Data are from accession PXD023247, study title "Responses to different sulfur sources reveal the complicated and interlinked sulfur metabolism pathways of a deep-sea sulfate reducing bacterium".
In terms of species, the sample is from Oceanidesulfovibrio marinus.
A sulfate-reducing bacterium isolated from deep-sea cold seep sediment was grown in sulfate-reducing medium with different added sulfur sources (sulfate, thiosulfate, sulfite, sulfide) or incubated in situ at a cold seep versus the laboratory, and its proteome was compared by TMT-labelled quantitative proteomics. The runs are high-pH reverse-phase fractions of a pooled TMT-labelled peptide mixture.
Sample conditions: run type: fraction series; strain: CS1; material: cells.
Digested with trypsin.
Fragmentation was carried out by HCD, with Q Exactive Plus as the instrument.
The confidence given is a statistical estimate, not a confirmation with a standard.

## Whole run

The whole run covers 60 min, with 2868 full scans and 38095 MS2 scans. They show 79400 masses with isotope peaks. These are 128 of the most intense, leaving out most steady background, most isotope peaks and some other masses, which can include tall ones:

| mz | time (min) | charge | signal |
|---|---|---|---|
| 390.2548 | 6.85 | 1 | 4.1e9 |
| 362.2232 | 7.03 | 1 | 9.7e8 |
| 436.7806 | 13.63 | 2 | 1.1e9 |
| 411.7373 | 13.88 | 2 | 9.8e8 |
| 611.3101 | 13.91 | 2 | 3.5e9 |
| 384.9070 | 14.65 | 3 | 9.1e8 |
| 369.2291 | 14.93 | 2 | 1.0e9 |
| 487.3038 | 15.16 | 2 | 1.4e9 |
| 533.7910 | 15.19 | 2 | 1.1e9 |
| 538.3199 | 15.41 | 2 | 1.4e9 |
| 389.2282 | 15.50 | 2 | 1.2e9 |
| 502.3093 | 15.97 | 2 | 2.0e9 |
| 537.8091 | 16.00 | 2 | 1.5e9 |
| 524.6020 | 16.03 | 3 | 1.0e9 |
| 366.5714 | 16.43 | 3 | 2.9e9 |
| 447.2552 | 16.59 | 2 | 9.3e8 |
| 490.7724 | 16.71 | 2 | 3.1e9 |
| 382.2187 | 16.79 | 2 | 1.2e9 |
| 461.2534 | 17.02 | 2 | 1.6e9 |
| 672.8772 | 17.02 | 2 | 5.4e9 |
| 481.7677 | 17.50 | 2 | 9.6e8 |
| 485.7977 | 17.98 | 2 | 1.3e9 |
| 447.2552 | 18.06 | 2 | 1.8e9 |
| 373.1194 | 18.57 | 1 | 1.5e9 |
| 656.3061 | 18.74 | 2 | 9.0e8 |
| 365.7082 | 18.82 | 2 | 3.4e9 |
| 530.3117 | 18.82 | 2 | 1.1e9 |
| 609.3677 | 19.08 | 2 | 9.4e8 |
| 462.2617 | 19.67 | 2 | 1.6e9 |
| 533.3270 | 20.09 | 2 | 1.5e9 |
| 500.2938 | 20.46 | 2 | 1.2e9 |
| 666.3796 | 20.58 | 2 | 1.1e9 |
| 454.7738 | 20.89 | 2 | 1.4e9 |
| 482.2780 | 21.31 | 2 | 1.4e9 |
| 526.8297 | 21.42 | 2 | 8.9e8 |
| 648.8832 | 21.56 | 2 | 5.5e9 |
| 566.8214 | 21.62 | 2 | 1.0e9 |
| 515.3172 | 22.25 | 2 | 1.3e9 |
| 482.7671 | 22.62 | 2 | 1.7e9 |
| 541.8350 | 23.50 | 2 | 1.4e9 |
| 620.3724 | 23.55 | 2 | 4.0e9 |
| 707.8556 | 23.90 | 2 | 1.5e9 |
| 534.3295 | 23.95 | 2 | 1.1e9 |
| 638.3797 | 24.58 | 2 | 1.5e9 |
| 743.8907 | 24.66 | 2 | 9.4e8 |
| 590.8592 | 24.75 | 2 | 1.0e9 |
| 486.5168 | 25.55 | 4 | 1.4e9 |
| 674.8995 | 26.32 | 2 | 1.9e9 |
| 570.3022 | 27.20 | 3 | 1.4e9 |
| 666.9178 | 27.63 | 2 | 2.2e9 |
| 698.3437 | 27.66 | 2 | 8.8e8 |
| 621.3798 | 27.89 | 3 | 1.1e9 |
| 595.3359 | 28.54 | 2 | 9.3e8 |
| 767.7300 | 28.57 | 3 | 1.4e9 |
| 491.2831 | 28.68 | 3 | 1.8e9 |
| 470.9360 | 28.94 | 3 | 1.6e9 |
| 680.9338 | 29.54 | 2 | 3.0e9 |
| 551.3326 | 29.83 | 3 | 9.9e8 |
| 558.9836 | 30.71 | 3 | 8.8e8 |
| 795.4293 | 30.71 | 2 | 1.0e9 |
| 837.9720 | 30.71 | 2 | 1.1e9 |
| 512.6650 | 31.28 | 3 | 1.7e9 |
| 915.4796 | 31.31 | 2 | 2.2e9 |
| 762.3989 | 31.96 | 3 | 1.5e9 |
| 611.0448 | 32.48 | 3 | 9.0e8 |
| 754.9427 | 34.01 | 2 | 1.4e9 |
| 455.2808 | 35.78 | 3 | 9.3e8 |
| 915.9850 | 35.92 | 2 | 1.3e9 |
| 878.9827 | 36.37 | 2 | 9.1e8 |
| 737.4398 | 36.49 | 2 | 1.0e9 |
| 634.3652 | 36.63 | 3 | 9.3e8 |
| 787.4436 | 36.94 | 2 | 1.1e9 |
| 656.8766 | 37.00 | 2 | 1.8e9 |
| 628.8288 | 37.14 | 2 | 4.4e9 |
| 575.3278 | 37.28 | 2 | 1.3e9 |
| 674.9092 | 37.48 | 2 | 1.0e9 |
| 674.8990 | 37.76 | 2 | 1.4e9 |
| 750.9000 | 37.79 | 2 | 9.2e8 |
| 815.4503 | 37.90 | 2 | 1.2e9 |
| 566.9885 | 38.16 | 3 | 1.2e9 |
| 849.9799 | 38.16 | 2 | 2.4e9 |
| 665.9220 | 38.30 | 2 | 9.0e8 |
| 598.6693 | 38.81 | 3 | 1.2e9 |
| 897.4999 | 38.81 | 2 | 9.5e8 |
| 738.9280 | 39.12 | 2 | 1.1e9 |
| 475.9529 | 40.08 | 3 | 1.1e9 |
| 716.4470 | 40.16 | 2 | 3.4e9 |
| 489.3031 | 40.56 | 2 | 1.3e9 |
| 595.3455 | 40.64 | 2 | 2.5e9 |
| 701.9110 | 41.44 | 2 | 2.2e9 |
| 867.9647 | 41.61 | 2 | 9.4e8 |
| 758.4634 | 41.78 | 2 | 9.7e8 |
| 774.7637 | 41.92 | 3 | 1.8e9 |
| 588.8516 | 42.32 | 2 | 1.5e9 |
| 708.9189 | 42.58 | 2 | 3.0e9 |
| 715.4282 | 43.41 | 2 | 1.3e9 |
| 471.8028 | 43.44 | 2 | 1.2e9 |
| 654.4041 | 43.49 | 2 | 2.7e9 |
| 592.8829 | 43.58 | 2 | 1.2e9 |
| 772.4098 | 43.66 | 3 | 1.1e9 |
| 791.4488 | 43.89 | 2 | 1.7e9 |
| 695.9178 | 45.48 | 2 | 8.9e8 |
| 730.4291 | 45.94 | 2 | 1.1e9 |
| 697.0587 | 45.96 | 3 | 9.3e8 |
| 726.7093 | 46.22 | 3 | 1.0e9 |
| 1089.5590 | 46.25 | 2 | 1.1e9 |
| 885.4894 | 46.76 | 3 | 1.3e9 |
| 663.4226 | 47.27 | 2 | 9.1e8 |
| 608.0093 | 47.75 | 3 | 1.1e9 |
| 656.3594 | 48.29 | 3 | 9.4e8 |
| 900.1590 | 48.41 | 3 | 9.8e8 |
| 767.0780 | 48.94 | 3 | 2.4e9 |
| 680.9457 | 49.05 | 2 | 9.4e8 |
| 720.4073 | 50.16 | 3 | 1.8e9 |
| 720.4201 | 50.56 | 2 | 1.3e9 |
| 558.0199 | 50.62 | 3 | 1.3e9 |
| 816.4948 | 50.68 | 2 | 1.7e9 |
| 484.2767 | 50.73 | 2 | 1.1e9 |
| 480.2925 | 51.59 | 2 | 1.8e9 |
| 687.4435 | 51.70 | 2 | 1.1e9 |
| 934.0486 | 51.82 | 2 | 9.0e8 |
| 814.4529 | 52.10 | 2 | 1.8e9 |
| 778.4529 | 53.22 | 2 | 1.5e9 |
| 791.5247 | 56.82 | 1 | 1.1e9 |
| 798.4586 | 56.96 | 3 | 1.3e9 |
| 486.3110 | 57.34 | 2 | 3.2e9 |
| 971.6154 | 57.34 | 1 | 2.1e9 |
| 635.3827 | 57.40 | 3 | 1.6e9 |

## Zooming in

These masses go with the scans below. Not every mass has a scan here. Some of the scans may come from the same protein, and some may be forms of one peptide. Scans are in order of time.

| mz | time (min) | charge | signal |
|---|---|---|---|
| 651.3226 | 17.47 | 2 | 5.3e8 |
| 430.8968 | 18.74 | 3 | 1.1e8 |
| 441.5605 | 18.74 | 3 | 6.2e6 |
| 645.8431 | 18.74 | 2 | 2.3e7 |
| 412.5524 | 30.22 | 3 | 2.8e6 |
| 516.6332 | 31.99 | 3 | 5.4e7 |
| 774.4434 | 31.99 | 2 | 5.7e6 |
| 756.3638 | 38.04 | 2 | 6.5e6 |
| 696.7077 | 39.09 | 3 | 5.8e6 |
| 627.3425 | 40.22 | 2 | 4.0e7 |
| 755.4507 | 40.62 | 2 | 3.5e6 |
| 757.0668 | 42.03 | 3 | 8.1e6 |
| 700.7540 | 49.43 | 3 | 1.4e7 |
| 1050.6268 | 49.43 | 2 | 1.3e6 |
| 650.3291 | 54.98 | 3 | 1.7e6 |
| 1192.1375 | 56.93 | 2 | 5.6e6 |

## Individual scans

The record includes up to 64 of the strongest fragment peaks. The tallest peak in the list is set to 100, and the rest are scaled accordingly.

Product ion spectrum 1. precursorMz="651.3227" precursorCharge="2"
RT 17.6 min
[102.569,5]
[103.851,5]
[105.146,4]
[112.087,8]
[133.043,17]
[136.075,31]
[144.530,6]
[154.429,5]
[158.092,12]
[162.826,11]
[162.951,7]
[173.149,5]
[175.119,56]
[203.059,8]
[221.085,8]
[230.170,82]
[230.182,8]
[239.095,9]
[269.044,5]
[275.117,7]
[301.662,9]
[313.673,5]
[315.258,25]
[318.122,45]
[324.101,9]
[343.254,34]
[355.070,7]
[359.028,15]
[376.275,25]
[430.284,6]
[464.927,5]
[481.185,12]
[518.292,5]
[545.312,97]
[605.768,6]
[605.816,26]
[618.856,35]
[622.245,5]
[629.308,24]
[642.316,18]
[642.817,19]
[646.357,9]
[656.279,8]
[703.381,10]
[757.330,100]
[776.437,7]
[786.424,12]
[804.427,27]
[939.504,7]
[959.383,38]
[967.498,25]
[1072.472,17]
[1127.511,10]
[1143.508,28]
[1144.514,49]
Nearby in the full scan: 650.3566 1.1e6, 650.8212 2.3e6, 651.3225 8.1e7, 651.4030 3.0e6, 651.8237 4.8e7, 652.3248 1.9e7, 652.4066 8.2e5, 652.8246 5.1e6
Identified fragments: 757.330 [y6]; 545.312 [b3]; 230.170 [cleaved tag]; 175.119 [y1]; 318.122 [y2-NH3]; 959.383 [y8]; 343.254 [b1]; 136.075 [Imm-Y]; 804.427 [b6]; 315.258 [a1]; 967.498 [b7]; 642.817 [prec-H2O 2+ iso1]; 642.316 [prec-H2O 2+]; 133.043 [Imm-C(cam)]; 786.424 [b6-H2O]; 158.092 [y1-NH3]; 481.185 [y3-NH3]; 1127.511 [b8]; 703.381 [b5]; 324.101 [YC[Carbamidomethyl] internal]; 646.357 [b4]; 656.279 [y5]; 112.087 [Imm-R-NH3]; 776.437 [a6]; 430.284 [b2]
Top candidate: [TMT6plex]-LSDTGTYC[Carbamidomethyl]R [99%]
Source protein: 4-hydroxy-tetrahydrodipicolinate reductase (dapB, A0ABX6NEU1)

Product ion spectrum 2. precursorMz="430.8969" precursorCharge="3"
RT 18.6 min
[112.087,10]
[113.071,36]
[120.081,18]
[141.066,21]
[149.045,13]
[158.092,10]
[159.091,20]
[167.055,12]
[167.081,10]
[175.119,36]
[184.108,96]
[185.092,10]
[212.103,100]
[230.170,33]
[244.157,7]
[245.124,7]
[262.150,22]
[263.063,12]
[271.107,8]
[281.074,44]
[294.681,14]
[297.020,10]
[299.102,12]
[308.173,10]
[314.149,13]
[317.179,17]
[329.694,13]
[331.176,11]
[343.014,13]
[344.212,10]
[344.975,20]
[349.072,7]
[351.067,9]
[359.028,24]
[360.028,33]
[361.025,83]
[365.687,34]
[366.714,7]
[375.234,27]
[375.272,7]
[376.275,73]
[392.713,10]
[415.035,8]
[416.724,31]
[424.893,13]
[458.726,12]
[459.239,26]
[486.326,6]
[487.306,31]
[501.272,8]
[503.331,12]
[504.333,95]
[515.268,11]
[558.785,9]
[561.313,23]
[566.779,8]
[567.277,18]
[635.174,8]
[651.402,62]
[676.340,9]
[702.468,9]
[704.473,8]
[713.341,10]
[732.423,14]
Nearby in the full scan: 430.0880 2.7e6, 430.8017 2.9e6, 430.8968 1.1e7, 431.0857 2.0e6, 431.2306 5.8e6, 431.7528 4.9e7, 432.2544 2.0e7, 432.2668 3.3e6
Identified fragments: 175.119 [y1]; 365.687 [b4 2+]; 230.170 [cleaved tag]; 416.724 [y6 2+]; 375.234 [y3]; 459.239 [b2]; 561.313 [y4]; 262.150 [y2]; 159.091 [Imm-W]; 424.893 [prec-H2O 3+]; 458.726 [b5 2+]; 515.268 [b6 2+]; 158.092 [y1-NH3]; 112.087 [Imm-R-NH3]; 713.341 [b4-NH3]; 344.212 [b1]; 308.173 [b3 2+]; 676.340 [y5]; 558.785 [b7 2+]; 245.124 [y2-NH3]
Top candidate: [TMT6plex]-NDRDWLSR [99%]
Source protein: succinate dehydrogenase (DQK91_19490, A0A6P1ZEP4)

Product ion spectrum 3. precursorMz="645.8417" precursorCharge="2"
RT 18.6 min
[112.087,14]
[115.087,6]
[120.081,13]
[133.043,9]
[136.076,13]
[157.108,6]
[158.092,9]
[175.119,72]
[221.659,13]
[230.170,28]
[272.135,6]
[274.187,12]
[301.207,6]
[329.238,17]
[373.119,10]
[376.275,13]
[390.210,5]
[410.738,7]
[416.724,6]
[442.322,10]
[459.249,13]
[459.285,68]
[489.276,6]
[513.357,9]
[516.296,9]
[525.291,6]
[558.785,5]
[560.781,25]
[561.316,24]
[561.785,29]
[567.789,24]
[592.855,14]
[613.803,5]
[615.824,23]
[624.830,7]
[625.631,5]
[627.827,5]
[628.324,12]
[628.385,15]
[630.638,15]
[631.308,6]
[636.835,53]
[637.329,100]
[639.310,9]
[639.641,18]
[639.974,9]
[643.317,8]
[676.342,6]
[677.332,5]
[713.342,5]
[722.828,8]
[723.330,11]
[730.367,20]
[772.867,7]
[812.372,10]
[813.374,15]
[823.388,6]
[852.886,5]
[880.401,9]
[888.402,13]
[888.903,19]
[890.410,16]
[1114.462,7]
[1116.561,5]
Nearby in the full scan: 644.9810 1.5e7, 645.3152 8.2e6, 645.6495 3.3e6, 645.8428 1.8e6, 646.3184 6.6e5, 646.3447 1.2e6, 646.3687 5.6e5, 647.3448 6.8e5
Same neutral mass as scan 2, at another charge and at about the same time. Recurring here: that scan's b7 2+, y1, y4, y5 and y6 2+.
Identified fragments: 637.329 [prec-NH3 2+]; 175.119 [y1]; 636.835 [prec-H2O 2+]; 230.170 [cleaved tag]; 561.316 [y4]; 730.367 [b4]; 112.087 [Imm-R-NH3]; 158.092 [y1-NH3]; 157.108 [y1-H2O]; 416.724 [y6 2+]; 676.342 [y5]; 558.785 [b7 2+]; 1116.561 [b7]; 713.342 [b4-NH3]
Top candidate: [TMT6plex]-NDRDWLSR [95%]
Source protein: succinate dehydrogenase (DQK91_19490, A0A6P1ZEP4)
Likely co-fragmented peptide: [TMT6plex]-ATNFRGEDYC[Carbamidomethyl]VTNR [z=3] - 390.210 [y3]; 489.276 [y4]; 516.296 [b3]; 812.372 [y6]

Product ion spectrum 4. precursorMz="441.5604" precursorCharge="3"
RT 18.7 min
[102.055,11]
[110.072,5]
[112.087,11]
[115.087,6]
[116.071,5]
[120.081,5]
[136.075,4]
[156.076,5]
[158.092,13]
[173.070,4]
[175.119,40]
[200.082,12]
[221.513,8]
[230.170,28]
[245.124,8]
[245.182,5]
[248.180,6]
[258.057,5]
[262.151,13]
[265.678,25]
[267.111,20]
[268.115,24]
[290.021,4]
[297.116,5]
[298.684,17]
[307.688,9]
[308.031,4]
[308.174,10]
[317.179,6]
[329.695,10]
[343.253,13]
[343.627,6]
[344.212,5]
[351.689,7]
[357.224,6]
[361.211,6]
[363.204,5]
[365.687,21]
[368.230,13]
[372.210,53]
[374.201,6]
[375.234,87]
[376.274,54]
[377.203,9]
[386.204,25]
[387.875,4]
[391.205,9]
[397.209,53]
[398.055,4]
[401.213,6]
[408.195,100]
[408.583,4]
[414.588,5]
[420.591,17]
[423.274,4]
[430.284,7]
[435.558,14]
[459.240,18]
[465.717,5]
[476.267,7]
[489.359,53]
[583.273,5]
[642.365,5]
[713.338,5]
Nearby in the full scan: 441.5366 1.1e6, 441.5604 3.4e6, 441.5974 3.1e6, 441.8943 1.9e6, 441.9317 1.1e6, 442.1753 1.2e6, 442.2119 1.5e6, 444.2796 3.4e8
Relative to scan 2, this peptide measures about 31.99 Da heavier. Shared peaks include that scan's b1, b2, b3 2+, b4 2+, y1, y2 and y3.
Identified fragments: 375.234 [y3]; 175.119 [y1]; 230.170 [cleaved tag]; 365.687 [b4 2+]; 459.240 [b2]; 435.558 [prec-H2O 3+]; 262.151 [y2]; 158.092 [y1-NH3]; 112.087 [Imm-R-NH3]; 308.174 [b3 2+]; 245.124 [y2-NH3]; 357.224 [y3-H2O]; 465.717 [b5-H2O 2+]; 344.212 [b1]; 713.338 [b4-NH3]
Top candidate: [TMT6plex]-NDRDW[Dioxidation]LSR [90%]
Source protein: succinate dehydrogenase (DQK91_19490, A0A6P1ZEP4)

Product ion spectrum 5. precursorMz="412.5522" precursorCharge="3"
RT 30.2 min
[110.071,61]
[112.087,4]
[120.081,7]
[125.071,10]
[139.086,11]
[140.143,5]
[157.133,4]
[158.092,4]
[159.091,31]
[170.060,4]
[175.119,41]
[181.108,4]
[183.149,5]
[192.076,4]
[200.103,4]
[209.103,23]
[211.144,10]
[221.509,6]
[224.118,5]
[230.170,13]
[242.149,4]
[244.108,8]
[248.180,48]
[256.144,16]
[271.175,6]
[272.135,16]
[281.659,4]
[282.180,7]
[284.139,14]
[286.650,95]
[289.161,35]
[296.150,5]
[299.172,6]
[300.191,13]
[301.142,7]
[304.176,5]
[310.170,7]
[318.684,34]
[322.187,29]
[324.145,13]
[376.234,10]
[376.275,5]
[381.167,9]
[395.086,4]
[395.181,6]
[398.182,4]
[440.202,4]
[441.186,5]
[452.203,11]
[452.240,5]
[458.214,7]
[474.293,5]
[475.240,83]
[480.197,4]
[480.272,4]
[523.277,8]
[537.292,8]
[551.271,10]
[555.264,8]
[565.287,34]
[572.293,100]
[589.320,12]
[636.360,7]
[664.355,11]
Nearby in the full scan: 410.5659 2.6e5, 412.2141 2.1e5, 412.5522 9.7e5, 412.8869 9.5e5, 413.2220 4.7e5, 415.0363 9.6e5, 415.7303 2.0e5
Identified fragments: 572.293 [y4]; 286.650 [y4 2+]; 475.240 [y3]; 110.071 [Imm-H]; 175.119 [y1]; 289.161 [y2]; 565.287 [b5]; 159.091 [Imm-W]; 322.187 [b3]; 209.103 [AH internal]; 272.135 [y2-NH3]; 256.144 [PW-CO internal]; 284.139 [PW internal]; 324.145 [HW internal]; 664.355 [b6]; 452.203 [AHWG internal]; 381.167 [HWG internal]; 244.108 [WG internal]; 537.292 [a5]; 555.264 [y4-NH3]; 636.360 [a6]; 458.214 [y3-NH3]; 395.181 [AHW internal]; 296.150 [HW-CO internal]; 304.176 [b3-H2O]; 157.133 [a2]; 158.092 [y1-NH3]; 181.108 [AH-CO internal]; 398.182 [PWN internal]; 112.087 [Imm-R-NH3]
Top candidate: LAHWGVPWNR [99%]
Source protein: succinate dehydrogenase (DQK91_19490, A0A6P1ZEP4)

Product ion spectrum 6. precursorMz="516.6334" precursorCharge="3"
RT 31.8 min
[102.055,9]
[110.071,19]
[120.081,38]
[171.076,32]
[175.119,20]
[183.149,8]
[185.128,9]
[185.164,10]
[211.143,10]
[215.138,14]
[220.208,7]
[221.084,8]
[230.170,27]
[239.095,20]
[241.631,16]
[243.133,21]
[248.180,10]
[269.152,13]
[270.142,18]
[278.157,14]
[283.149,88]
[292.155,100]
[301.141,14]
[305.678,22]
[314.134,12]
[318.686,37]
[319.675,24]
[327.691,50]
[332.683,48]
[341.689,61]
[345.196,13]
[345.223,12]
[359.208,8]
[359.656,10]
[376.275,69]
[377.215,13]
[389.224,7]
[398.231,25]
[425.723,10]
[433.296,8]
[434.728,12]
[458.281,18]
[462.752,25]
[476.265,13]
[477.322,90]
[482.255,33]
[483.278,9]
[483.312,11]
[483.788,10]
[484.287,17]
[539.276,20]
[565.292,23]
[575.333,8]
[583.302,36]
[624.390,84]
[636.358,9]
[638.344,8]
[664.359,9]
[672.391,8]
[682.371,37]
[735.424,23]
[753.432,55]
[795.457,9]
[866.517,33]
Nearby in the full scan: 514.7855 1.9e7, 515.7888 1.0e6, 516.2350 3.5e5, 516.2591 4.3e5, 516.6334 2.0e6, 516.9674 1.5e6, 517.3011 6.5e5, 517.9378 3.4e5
Identified fragments: 292.155 [b3 2+]; 477.322 [y2]; 283.149 [b3-H2O 2+]; 624.390 [y3]; 376.275 [y1]; 341.689 [b4 2+]; 753.432 [y4]; 332.683 [b4-H2O 2+]; 120.081 [Imm-F]; 682.371 [b4]; 583.302 [b3]; 482.255 [b2]; 866.517 [y5]; 230.170 [cleaved tag]; 398.231 [b5 2+]; 462.752 [b6 2+]; 735.424 [y4-H2O]; 565.292 [b3-H2O]; 243.133 [LE internal]; 110.071 [Imm-H]; 241.631 [b2 2+]; 215.138 [LE-CO internal]; 345.196 [b1]; 795.457 [b5]; 102.055 [Imm-E]; 664.359 [b4-H2O]; 389.224 [b5-H2O 2+]
Top candidate: [TMT6plex]-DHTVLEFTK[TMT6plex] [99%]
Source protein: Aminotransferase (E8L03_06035, A0ABX6NFI9)

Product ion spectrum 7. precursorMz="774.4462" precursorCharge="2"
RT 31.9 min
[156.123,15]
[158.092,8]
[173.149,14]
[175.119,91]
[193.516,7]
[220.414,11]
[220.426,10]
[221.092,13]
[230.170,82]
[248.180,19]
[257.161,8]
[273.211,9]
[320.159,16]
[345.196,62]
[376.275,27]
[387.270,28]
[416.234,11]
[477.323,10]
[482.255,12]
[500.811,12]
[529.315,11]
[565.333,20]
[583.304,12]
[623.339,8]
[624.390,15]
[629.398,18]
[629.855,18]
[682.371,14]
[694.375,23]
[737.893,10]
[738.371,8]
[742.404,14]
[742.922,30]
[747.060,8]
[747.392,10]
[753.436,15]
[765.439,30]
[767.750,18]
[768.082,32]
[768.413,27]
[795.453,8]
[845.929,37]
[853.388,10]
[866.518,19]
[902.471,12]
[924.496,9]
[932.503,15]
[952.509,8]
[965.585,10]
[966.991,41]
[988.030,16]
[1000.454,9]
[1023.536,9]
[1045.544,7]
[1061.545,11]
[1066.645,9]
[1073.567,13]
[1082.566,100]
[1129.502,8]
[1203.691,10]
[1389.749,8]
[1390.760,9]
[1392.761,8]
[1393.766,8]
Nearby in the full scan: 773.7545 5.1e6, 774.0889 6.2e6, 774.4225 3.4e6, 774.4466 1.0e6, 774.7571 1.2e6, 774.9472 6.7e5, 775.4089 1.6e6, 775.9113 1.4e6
Same neutral mass as scan 6, in a different charge state and at about the same time. Recurring here: scan 6's b3, b4, b5, y1, y2, y3, y4 and y5.
Identified fragments: 230.170 [cleaved tag]; 345.196 [b1]; 765.439 [prec-H2O 2+]; 376.275 [y1]; 866.518 [y5]; 624.390 [y3]; 753.436 [y4]; 682.371 [b4]; 583.304 [b3]; 482.255 [b2]; 965.585 [y6]; 477.323 [y2]; 1203.691 [y8]; 924.496 [b6]; 795.453 [b5]
Top candidate: [TMT6plex]-DHTVLEFTK[TMT6plex] [99%]
Source protein: Aminotransferase (E8L03_06035, A0ABX6NFI9)

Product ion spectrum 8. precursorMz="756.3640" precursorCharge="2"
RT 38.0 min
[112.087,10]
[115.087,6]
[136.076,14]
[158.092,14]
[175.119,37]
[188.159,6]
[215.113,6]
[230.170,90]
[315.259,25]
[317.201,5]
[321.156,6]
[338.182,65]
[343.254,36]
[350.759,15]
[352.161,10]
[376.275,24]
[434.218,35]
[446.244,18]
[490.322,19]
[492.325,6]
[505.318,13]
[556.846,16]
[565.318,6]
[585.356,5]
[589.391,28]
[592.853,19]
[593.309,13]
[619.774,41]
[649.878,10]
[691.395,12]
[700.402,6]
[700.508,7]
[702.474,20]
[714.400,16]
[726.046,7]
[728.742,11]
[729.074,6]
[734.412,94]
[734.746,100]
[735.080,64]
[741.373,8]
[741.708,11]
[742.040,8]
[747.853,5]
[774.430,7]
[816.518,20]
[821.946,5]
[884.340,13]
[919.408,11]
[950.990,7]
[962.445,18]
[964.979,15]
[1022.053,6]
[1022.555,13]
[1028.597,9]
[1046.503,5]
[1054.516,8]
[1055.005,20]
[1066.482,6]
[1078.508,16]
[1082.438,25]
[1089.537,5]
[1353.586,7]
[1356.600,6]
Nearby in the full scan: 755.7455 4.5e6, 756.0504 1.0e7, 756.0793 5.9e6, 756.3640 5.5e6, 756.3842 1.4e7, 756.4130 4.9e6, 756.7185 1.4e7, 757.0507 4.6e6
Identified fragments: 230.170 [cleaved tag]; 175.119 [y1]; 434.218 [y4]; 446.244 [b2]; 1078.508 [b7]; 158.092 [y1-NH3]; 593.309 [b3]; 919.408 [y8]; 112.087 [Imm-R-NH3]; 1066.482 [y9]; 565.318 [a3]; 215.113 [y2-NH3]; 747.853 [prec-NH3 2+]; 317.201 [b1]
Top candidate: [TMT6plex]-SEFPC[Carbamidomethyl]LDAMGR [90%]
Source protein: Peptidase M48 domain-containing protein (E8L03_04555, A0ABX6ND26)
Likely co-fragmented peptide: [TMT6plex]-IFVINPDRPTPC[Carbamidomethyl]C[Carbamidomethyl]EYR [z=3] - 338.182 [y2]; 490.322 [b2]; 589.391 [b3]; 702.474 [b4]; 816.518 [b5]; 884.340 [y6]; 1028.597 [b7]; 1082.438 [y8]

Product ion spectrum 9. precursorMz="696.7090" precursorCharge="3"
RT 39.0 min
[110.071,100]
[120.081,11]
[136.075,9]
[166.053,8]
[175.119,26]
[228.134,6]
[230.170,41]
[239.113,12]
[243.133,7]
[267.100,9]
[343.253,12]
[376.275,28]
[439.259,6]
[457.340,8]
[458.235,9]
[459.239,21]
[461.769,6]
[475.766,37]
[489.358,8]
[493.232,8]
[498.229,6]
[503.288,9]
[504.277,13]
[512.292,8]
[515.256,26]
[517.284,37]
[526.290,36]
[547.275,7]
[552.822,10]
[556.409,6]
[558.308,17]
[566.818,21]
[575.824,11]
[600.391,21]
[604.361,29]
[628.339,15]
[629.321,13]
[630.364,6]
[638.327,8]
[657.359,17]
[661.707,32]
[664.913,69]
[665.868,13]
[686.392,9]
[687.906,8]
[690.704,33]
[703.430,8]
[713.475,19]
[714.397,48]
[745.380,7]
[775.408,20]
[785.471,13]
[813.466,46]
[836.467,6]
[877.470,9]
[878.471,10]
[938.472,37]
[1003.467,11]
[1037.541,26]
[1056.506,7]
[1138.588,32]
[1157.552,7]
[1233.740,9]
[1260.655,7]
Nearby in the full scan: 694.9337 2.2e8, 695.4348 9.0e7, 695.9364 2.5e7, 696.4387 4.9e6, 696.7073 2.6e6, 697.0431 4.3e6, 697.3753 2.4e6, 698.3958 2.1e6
Identified fragments: 110.071 [Imm-H]; 714.397 [b6]; 813.466 [b7]; 230.170 [cleaved tag]; 938.472 [y8]; 475.766 [b8 2+]; 517.284 [b9-H2O 2+]; 526.290 [b9 2+]; 690.704 [prec-H2O 3+]; 1138.588 [y10]; 175.119 [y1]; 515.256 [y5]; 1037.541 [y9]; 459.239 [b3]; 566.818 [b10-H2O 2+]; 775.408 [y7]; 558.308 [b4]; 657.359 [b11 2+]; 628.339 [y6]; 629.321 [y11-H2O 2+]; 785.471 [a7]; 239.113 [HT internal]; 120.081 [Imm-F]; 575.824 [b10 2+]; 136.075 [Imm-Y]; 458.235 [y4]; 638.327 [y11 2+]; 498.229 [y5-NH3]
Top candidate: [TMT6plex]-GGDVVGVHTVYFLGPGER [99%]
Source protein: 4-hydroxy-tetrahydrodipicolinate reductase (dapB, A0ABX6NEU1)

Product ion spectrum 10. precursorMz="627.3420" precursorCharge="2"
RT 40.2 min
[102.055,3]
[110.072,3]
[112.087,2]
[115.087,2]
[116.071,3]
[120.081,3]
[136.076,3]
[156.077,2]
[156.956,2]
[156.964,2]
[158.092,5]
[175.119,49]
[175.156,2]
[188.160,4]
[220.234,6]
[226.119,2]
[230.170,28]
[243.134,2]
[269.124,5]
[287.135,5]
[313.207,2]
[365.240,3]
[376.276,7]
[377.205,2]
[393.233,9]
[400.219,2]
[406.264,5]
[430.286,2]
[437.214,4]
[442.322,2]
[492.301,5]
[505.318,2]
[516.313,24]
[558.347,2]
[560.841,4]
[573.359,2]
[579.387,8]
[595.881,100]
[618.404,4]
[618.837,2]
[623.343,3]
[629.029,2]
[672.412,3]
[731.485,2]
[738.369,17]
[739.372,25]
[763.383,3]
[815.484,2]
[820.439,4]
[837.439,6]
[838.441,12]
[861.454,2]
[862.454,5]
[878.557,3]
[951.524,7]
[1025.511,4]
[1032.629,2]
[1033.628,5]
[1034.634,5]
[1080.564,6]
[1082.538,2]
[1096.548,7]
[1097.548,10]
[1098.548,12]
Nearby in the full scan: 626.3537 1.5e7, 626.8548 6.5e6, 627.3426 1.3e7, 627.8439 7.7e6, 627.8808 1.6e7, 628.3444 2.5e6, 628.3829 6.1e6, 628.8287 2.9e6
Identified fragments: 175.119 [y1]; 230.170 [cleaved tag]; 516.313 [y4]; 738.369 [b4]; 393.233 [b1]; 837.439 [b5]; 287.135 [y2-NH3]; 158.092 [y1-NH3]; 492.301 [b2]; 365.240 [a1]; 136.076 [Imm-Y]; 102.055 [Imm-E]; 623.343 [b3]; 400.219 [y3-NH3]; 112.087 [Imm-R-NH3]; 861.454 [y7]
Top candidate: [TMT6plex]-YVMDVLER [99%]
Source protein: Aminotransferase (E8L03_06035, A0ABX6NFI9)

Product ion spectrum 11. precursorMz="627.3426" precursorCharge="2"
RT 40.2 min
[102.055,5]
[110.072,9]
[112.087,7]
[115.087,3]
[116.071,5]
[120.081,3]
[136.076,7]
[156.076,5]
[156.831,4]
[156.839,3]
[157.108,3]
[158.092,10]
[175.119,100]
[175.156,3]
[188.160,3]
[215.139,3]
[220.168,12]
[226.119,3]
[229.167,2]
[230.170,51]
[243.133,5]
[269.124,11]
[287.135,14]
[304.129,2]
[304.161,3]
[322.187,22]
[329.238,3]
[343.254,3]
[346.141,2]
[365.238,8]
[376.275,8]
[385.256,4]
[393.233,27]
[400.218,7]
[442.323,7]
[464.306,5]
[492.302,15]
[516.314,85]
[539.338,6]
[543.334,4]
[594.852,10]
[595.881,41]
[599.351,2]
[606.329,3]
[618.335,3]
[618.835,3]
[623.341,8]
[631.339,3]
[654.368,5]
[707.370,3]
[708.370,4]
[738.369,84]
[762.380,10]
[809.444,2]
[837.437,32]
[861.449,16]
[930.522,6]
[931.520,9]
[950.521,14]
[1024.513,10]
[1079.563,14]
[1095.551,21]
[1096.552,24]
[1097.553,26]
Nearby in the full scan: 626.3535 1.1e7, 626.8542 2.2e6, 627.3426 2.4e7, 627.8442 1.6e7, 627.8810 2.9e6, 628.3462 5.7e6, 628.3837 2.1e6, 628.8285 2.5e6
Same precursor as scan 10 and at about the same time. The peaks in common include scan 10's b1, b2, b3, b4, b5, y1, y4 and y7.
Identified fragments: 175.119 [y1]; 516.314 [y4]; 738.369 [b4]; 230.170 [cleaved tag]; 837.437 [b5]; 393.233 [b1]; 861.449 [y7]; 492.302 [b2]; 287.135 [y2-NH3]; 1079.563 [b7]; 950.521 [b6]; 158.092 [y1-NH3]; 762.380 [y6]; 623.341 [b3]; 365.238 [a1]; 400.218 [y3-NH3]; 112.087 [Imm-R-NH3]; 136.076 [Imm-Y]; 102.055 [Imm-E]; 243.133 [LE internal]; 464.306 [a2]; 215.139 [LE-CO internal]; 618.835 [prec-H2O 2+ iso1]; 631.339 [y5]; 304.161 [y2]; 157.108 [y1-H2O]; 618.335 [prec-H2O 2+]; 346.141 [VMD internal]; 809.444 [a5]
Top candidate: [TMT6plex]-YVMDVLER [99%]
Source protein: Aminotransferase (E8L03_06035, A0ABX6NFI9)

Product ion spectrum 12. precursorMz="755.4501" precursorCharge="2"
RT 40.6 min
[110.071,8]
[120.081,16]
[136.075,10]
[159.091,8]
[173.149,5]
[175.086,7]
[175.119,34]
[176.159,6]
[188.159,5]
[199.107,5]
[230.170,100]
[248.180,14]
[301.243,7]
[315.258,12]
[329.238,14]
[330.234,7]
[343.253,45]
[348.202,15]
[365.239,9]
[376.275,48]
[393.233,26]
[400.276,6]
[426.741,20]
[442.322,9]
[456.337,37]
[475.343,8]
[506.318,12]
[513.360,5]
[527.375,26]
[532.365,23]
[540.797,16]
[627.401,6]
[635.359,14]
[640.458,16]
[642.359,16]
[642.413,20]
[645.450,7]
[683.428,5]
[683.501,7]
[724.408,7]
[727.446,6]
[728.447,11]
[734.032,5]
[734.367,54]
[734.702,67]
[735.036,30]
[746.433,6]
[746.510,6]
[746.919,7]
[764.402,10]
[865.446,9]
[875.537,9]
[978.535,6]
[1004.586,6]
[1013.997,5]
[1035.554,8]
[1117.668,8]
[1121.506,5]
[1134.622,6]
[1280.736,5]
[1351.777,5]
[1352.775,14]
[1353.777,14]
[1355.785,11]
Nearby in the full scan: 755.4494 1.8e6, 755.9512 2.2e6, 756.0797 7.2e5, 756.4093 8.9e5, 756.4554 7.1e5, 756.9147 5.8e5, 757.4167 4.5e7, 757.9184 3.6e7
Identified fragments: 230.170 [cleaved tag]; 376.275 [y1]; 393.233 [b1]; 532.365 [y3]; 635.359 [b3]; 506.318 [b2]; 764.402 [b4]; 136.075 [Imm-Y]; 875.537 [y6]; 365.239 [a1]; 865.446 [b5]; 1117.668 [y8]; 1035.554 [b7]; 475.343 [y2]; 645.450 [y4]; 1004.586 [y7]; 978.535 [b6]; 1134.622 [b8]
Top candidate: [TMT6plex]-YLEETLGVK[TMT6plex] [99%]
Source protein: Phosphonate ABC transporter substrate-binding protein (phnD, A0ABX6NBH4)

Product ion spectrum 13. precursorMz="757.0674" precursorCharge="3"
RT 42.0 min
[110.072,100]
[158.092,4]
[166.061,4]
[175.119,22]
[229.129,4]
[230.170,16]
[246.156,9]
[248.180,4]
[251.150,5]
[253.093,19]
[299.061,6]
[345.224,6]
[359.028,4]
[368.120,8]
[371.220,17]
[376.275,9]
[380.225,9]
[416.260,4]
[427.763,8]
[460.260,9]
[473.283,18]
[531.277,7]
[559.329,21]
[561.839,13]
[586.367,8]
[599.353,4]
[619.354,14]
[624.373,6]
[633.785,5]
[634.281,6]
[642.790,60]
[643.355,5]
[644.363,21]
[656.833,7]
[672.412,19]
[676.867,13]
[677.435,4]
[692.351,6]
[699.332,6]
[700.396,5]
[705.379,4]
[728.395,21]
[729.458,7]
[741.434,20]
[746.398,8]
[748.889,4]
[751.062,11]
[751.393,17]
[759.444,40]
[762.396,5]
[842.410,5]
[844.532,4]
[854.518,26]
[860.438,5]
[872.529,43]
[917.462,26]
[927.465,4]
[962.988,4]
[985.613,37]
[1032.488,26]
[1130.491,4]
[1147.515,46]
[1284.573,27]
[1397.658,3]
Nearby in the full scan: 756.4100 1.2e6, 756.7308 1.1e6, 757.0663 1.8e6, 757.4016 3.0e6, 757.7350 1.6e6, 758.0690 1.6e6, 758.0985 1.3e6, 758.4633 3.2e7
Identified fragments: 110.072 [Imm-H]; 642.790 [y12 2+]; 1147.515 [y11]; 872.529 [b6]; 759.444 [b5]; 985.613 [b7]; 1284.573 [y12]; 1032.488 [y10]; 854.518 [b6-H2O]; 917.462 [y9]; 175.119 [y1]; 559.329 [b3]; 741.434 [b5-H2O]; 672.412 [b4]; 253.093 [HD internal]; 473.283 [y5]; 751.393 [prec-NH3 3+]; 230.170 [cleaved tag]; 619.354 [b9 2+]; 561.839 [b8 2+]; 676.867 [b10 2+]; 751.062 [prec-H2O 3+]; 246.156 [y2]; 460.260 [b2]; 368.120 [HDD internal]; 746.398 [y7]; 586.367 [y6]; 345.224 [y3]; 634.281 [y12-NH3 2+]; 699.332 [y13 2+]; 860.438 [y8]; 633.785 [y12-H2O 2+]; 762.396 [b12 2+]; 251.150 [IH internal]; 842.410 [b13 2+]; 705.379 [b11 2+]; 844.532 [a6]; 927.465 [b15 2+]; 962.988 [b16 2+]; 1130.491 [y11-NH3]; 229.129 [y2-NH3]; 158.092 [y1-NH3]; 416.260 [y4]; 1397.658 [y13]
Top candidate: [TMT6plex]-TEVISLIHDDGNC[Carbamidomethyl]LGAVAR [99%]
Source protein: succinate dehydrogenase (DQK91_19490, A0A6P1ZEP4)

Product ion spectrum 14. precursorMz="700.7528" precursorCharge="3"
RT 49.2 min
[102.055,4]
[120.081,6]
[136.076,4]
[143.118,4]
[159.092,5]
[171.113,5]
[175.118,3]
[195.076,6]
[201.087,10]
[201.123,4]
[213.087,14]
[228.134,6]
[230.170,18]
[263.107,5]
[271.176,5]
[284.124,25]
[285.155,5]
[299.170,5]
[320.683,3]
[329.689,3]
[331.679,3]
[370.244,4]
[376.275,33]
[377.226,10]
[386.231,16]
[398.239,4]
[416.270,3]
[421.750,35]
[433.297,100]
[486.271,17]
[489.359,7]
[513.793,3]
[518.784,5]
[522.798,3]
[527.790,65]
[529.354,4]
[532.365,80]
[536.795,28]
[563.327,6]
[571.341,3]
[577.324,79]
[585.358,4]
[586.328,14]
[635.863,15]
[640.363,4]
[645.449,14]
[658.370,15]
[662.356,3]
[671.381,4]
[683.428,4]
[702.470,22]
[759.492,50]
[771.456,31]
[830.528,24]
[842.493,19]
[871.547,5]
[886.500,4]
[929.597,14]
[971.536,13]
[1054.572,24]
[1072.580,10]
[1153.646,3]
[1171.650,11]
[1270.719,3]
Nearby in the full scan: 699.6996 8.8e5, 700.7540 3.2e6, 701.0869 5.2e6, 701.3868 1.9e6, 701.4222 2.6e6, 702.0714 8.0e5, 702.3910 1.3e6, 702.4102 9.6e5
Identified fragments: 433.297 [y2]; 532.365 [y3]; 759.492 [y6]; 376.275 [y1]; 771.456 [b6]; 830.528 [y7]; 1054.572 [b9-H2O]; 702.470 [y5]; 842.493 [b7]; 230.170 [cleaved tag]; 658.370 [b5]; 929.597 [y8]; 645.449 [y4]; 971.536 [b8]; 1171.650 [b10]; 1072.580 [b9]; 201.087 [AE internal]; 228.134 [VAG internal]; 285.155 [VAGG internal]; 299.170 [AGGI internal]; 171.113 [VA internal]; 102.055 [Imm-E]; 143.118 [VA-CO internal]; 640.363 [b5-H2O]; 201.123 [SL internal]; 1270.719 [b11]; 571.341 [b4]; 1153.646 [b10-H2O]; 416.270 [y2-NH3]
Top candidate: [TMT6plex]-LGGNSLAETVVAGGIVGK[TMT6plex] [99%]
Source protein: succinate dehydrogenase (DQK91_19490, A0A6P1ZEP4)

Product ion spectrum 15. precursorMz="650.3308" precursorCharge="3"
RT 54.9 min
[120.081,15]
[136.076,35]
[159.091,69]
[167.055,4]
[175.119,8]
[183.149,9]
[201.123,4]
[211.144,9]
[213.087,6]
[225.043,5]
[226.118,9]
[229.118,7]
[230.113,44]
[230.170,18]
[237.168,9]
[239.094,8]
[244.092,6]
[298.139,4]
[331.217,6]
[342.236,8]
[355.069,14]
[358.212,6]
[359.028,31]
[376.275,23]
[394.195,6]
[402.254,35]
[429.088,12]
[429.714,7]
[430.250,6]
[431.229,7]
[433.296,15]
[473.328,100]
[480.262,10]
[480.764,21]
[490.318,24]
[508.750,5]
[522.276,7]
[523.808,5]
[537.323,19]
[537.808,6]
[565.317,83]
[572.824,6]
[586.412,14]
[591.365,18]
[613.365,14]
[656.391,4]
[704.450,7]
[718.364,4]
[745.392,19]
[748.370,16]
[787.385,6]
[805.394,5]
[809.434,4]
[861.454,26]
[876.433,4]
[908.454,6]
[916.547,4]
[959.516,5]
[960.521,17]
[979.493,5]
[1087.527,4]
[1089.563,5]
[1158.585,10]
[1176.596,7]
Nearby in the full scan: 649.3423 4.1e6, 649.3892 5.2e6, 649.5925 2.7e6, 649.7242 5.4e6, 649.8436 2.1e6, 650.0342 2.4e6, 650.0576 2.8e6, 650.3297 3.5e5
Identified fragments: 159.091 [Imm-W]; 230.113 [y2]; 230.170 [cleaved tag]; 120.081 [Imm-F]; 213.087 [y2-NH3]; 787.385 [b5-H2O]; 805.394 [b5]; 718.364 [b4]; 876.433 [b6]; 1087.527 [b9-H2O]
Top candidate: [TMT6plex]-VMEESAASAPIFWAPN [55%]
Source protein: 4-hydroxy-tetrahydrodipicolinate reductase (dapB, A0ABX6NEU1), if the peptide is right

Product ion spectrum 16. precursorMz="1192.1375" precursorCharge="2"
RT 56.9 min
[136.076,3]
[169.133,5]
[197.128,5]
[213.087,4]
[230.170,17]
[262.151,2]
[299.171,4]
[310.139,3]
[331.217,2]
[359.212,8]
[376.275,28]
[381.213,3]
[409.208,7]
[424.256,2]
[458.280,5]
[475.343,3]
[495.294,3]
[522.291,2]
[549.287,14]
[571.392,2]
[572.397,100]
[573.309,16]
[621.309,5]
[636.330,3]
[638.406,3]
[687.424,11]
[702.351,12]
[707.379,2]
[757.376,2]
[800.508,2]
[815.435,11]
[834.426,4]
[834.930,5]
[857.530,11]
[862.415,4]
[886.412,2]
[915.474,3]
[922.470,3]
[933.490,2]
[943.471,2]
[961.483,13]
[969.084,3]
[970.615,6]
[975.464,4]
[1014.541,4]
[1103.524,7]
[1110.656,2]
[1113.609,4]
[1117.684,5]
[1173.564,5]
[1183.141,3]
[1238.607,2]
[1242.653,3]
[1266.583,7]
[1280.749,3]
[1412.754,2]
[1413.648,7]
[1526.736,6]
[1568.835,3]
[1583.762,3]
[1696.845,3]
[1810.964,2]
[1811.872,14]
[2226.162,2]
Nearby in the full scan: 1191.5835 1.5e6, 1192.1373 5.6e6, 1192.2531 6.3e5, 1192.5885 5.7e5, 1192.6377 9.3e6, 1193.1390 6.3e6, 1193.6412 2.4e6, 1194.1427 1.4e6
Identified fragments: 572.397 [y3]; 376.275 [y1]; 230.170 [cleaved tag]; 573.309 [b3]; 1811.872 [b13]; 702.351 [b4]; 687.424 [y4]; 815.435 [b5]; 857.530 [y6]; 359.212 [b1]; 1413.648 [b9]; 1266.583 [b8]; 1103.524 [b7]; 1526.736 [b10]; 970.615 [y7]; 169.133 [PV-CO internal]; 197.128 [PV internal]; 1117.684 [y8]; 458.280 [b2]; 975.464 [b6]; 213.087 [DP internal]; 1583.762 [b11]; 1568.835 [y11]; 475.343 [y2]; 136.076 [Imm-Y]; 1280.749 [y9]; 1696.845 [b12]; 800.508 [y5]; 331.217 [a1]; 1810.964 [y13]
Top candidate: [TMT6plex]-EVDEIC[Carbamidomethyl]QYFLGIDPVK[TMT6plex] [99%]
Source protein: succinate dehydrogenase (DQK91_19490, A0A6P1ZEP4)

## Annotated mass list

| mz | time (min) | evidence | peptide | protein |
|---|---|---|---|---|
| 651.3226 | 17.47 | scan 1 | [TMT6plex]-LSDTGTYC[Carbamidomethyl]R | dapB |
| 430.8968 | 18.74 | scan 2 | [TMT6plex]-NDRDWLSR | succinate dehydrogenase (A0A6P1ZEP4) |
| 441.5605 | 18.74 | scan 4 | [TMT6plex]-NDRDW[Dioxidation]LSR | succinate dehydrogenase (A0A6P1ZEP4) |
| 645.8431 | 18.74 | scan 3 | [TMT6plex]-NDRDWLSR | succinate dehydrogenase (A0A6P1ZEP4) |
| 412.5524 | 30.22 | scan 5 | LAHWGVPWNR | succinate dehydrogenase (A0A6P1ZEP4) |
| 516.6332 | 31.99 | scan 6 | [TMT6plex]-DHTVLEFTK[TMT6plex] | Aminotransferase (A0ABX6NFI9) |
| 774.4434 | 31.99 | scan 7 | [TMT6plex]-DHTVLEFTK[TMT6plex] | Aminotransferase (A0ABX6NFI9) |
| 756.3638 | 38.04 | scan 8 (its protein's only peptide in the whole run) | [TMT6plex]-SEFPC[Carbamidomethyl]LDAMGR | Peptidase M48 domain-containing protein (A0ABX6ND26) (rests on one peptide) |
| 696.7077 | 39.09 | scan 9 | [TMT6plex]-GGDVVGVHTVYFLGPGER | dapB |
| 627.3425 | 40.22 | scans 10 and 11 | [TMT6plex]-YVMDVLER | Aminotransferase (A0ABX6NFI9) |
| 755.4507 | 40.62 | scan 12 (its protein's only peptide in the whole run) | [TMT6plex]-YLEETLGVK[TMT6plex] | phnD (rests on one peptide) |
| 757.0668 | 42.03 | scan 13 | [TMT6plex]-TEVISLIHDDGNC[Carbamidomethyl]LGAVAR | succinate dehydrogenase (A0A6P1ZEP4) |
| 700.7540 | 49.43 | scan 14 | [TMT6plex]-LGGNSLAETVVAGGIVGK[TMT6plex] | succinate dehydrogenase (A0A6P1ZEP4) |
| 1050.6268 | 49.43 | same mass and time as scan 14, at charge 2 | [TMT6plex]-LGGNSLAETVVAGGIVGK[TMT6plex] | succinate dehydrogenase (A0A6P1ZEP4) |
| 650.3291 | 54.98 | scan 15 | [TMT6plex]-VMEESAASAPIFWAPN (uncertain) | dapB, if the peptide is right |
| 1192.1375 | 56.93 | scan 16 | [TMT6plex]-EVDEIC[Carbamidomethyl]QYFLGIDPVK[TMT6plex] | succinate dehydrogenase (A0A6P1ZEP4) |

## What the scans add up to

- Scans 1 and 9: 2 peptides of 4-hydroxy-tetrahydrodipicolinate reductase (dapB, A0ABX6NEU1). These scans cover residues 176-184 and 203-220 of its 260 residues. Scan 15 may belong here too.
- Scans 2, 3, 4, 5, 13, 14 and 16: 5 peptides of succinate dehydrogenase (DQK91_19490, A0A6P1ZEP4). These scans cover residues 100-109, 179-197, 344-359, 406-423 and 558-565 of its 612 residues.
- Scans 6, 7, 10 and 11: 2 peptides of Aminotransferase (E8L03_06035, A0ABX6NFI9). These scans cover residues 17-24 and 214-222 of its 386 residues.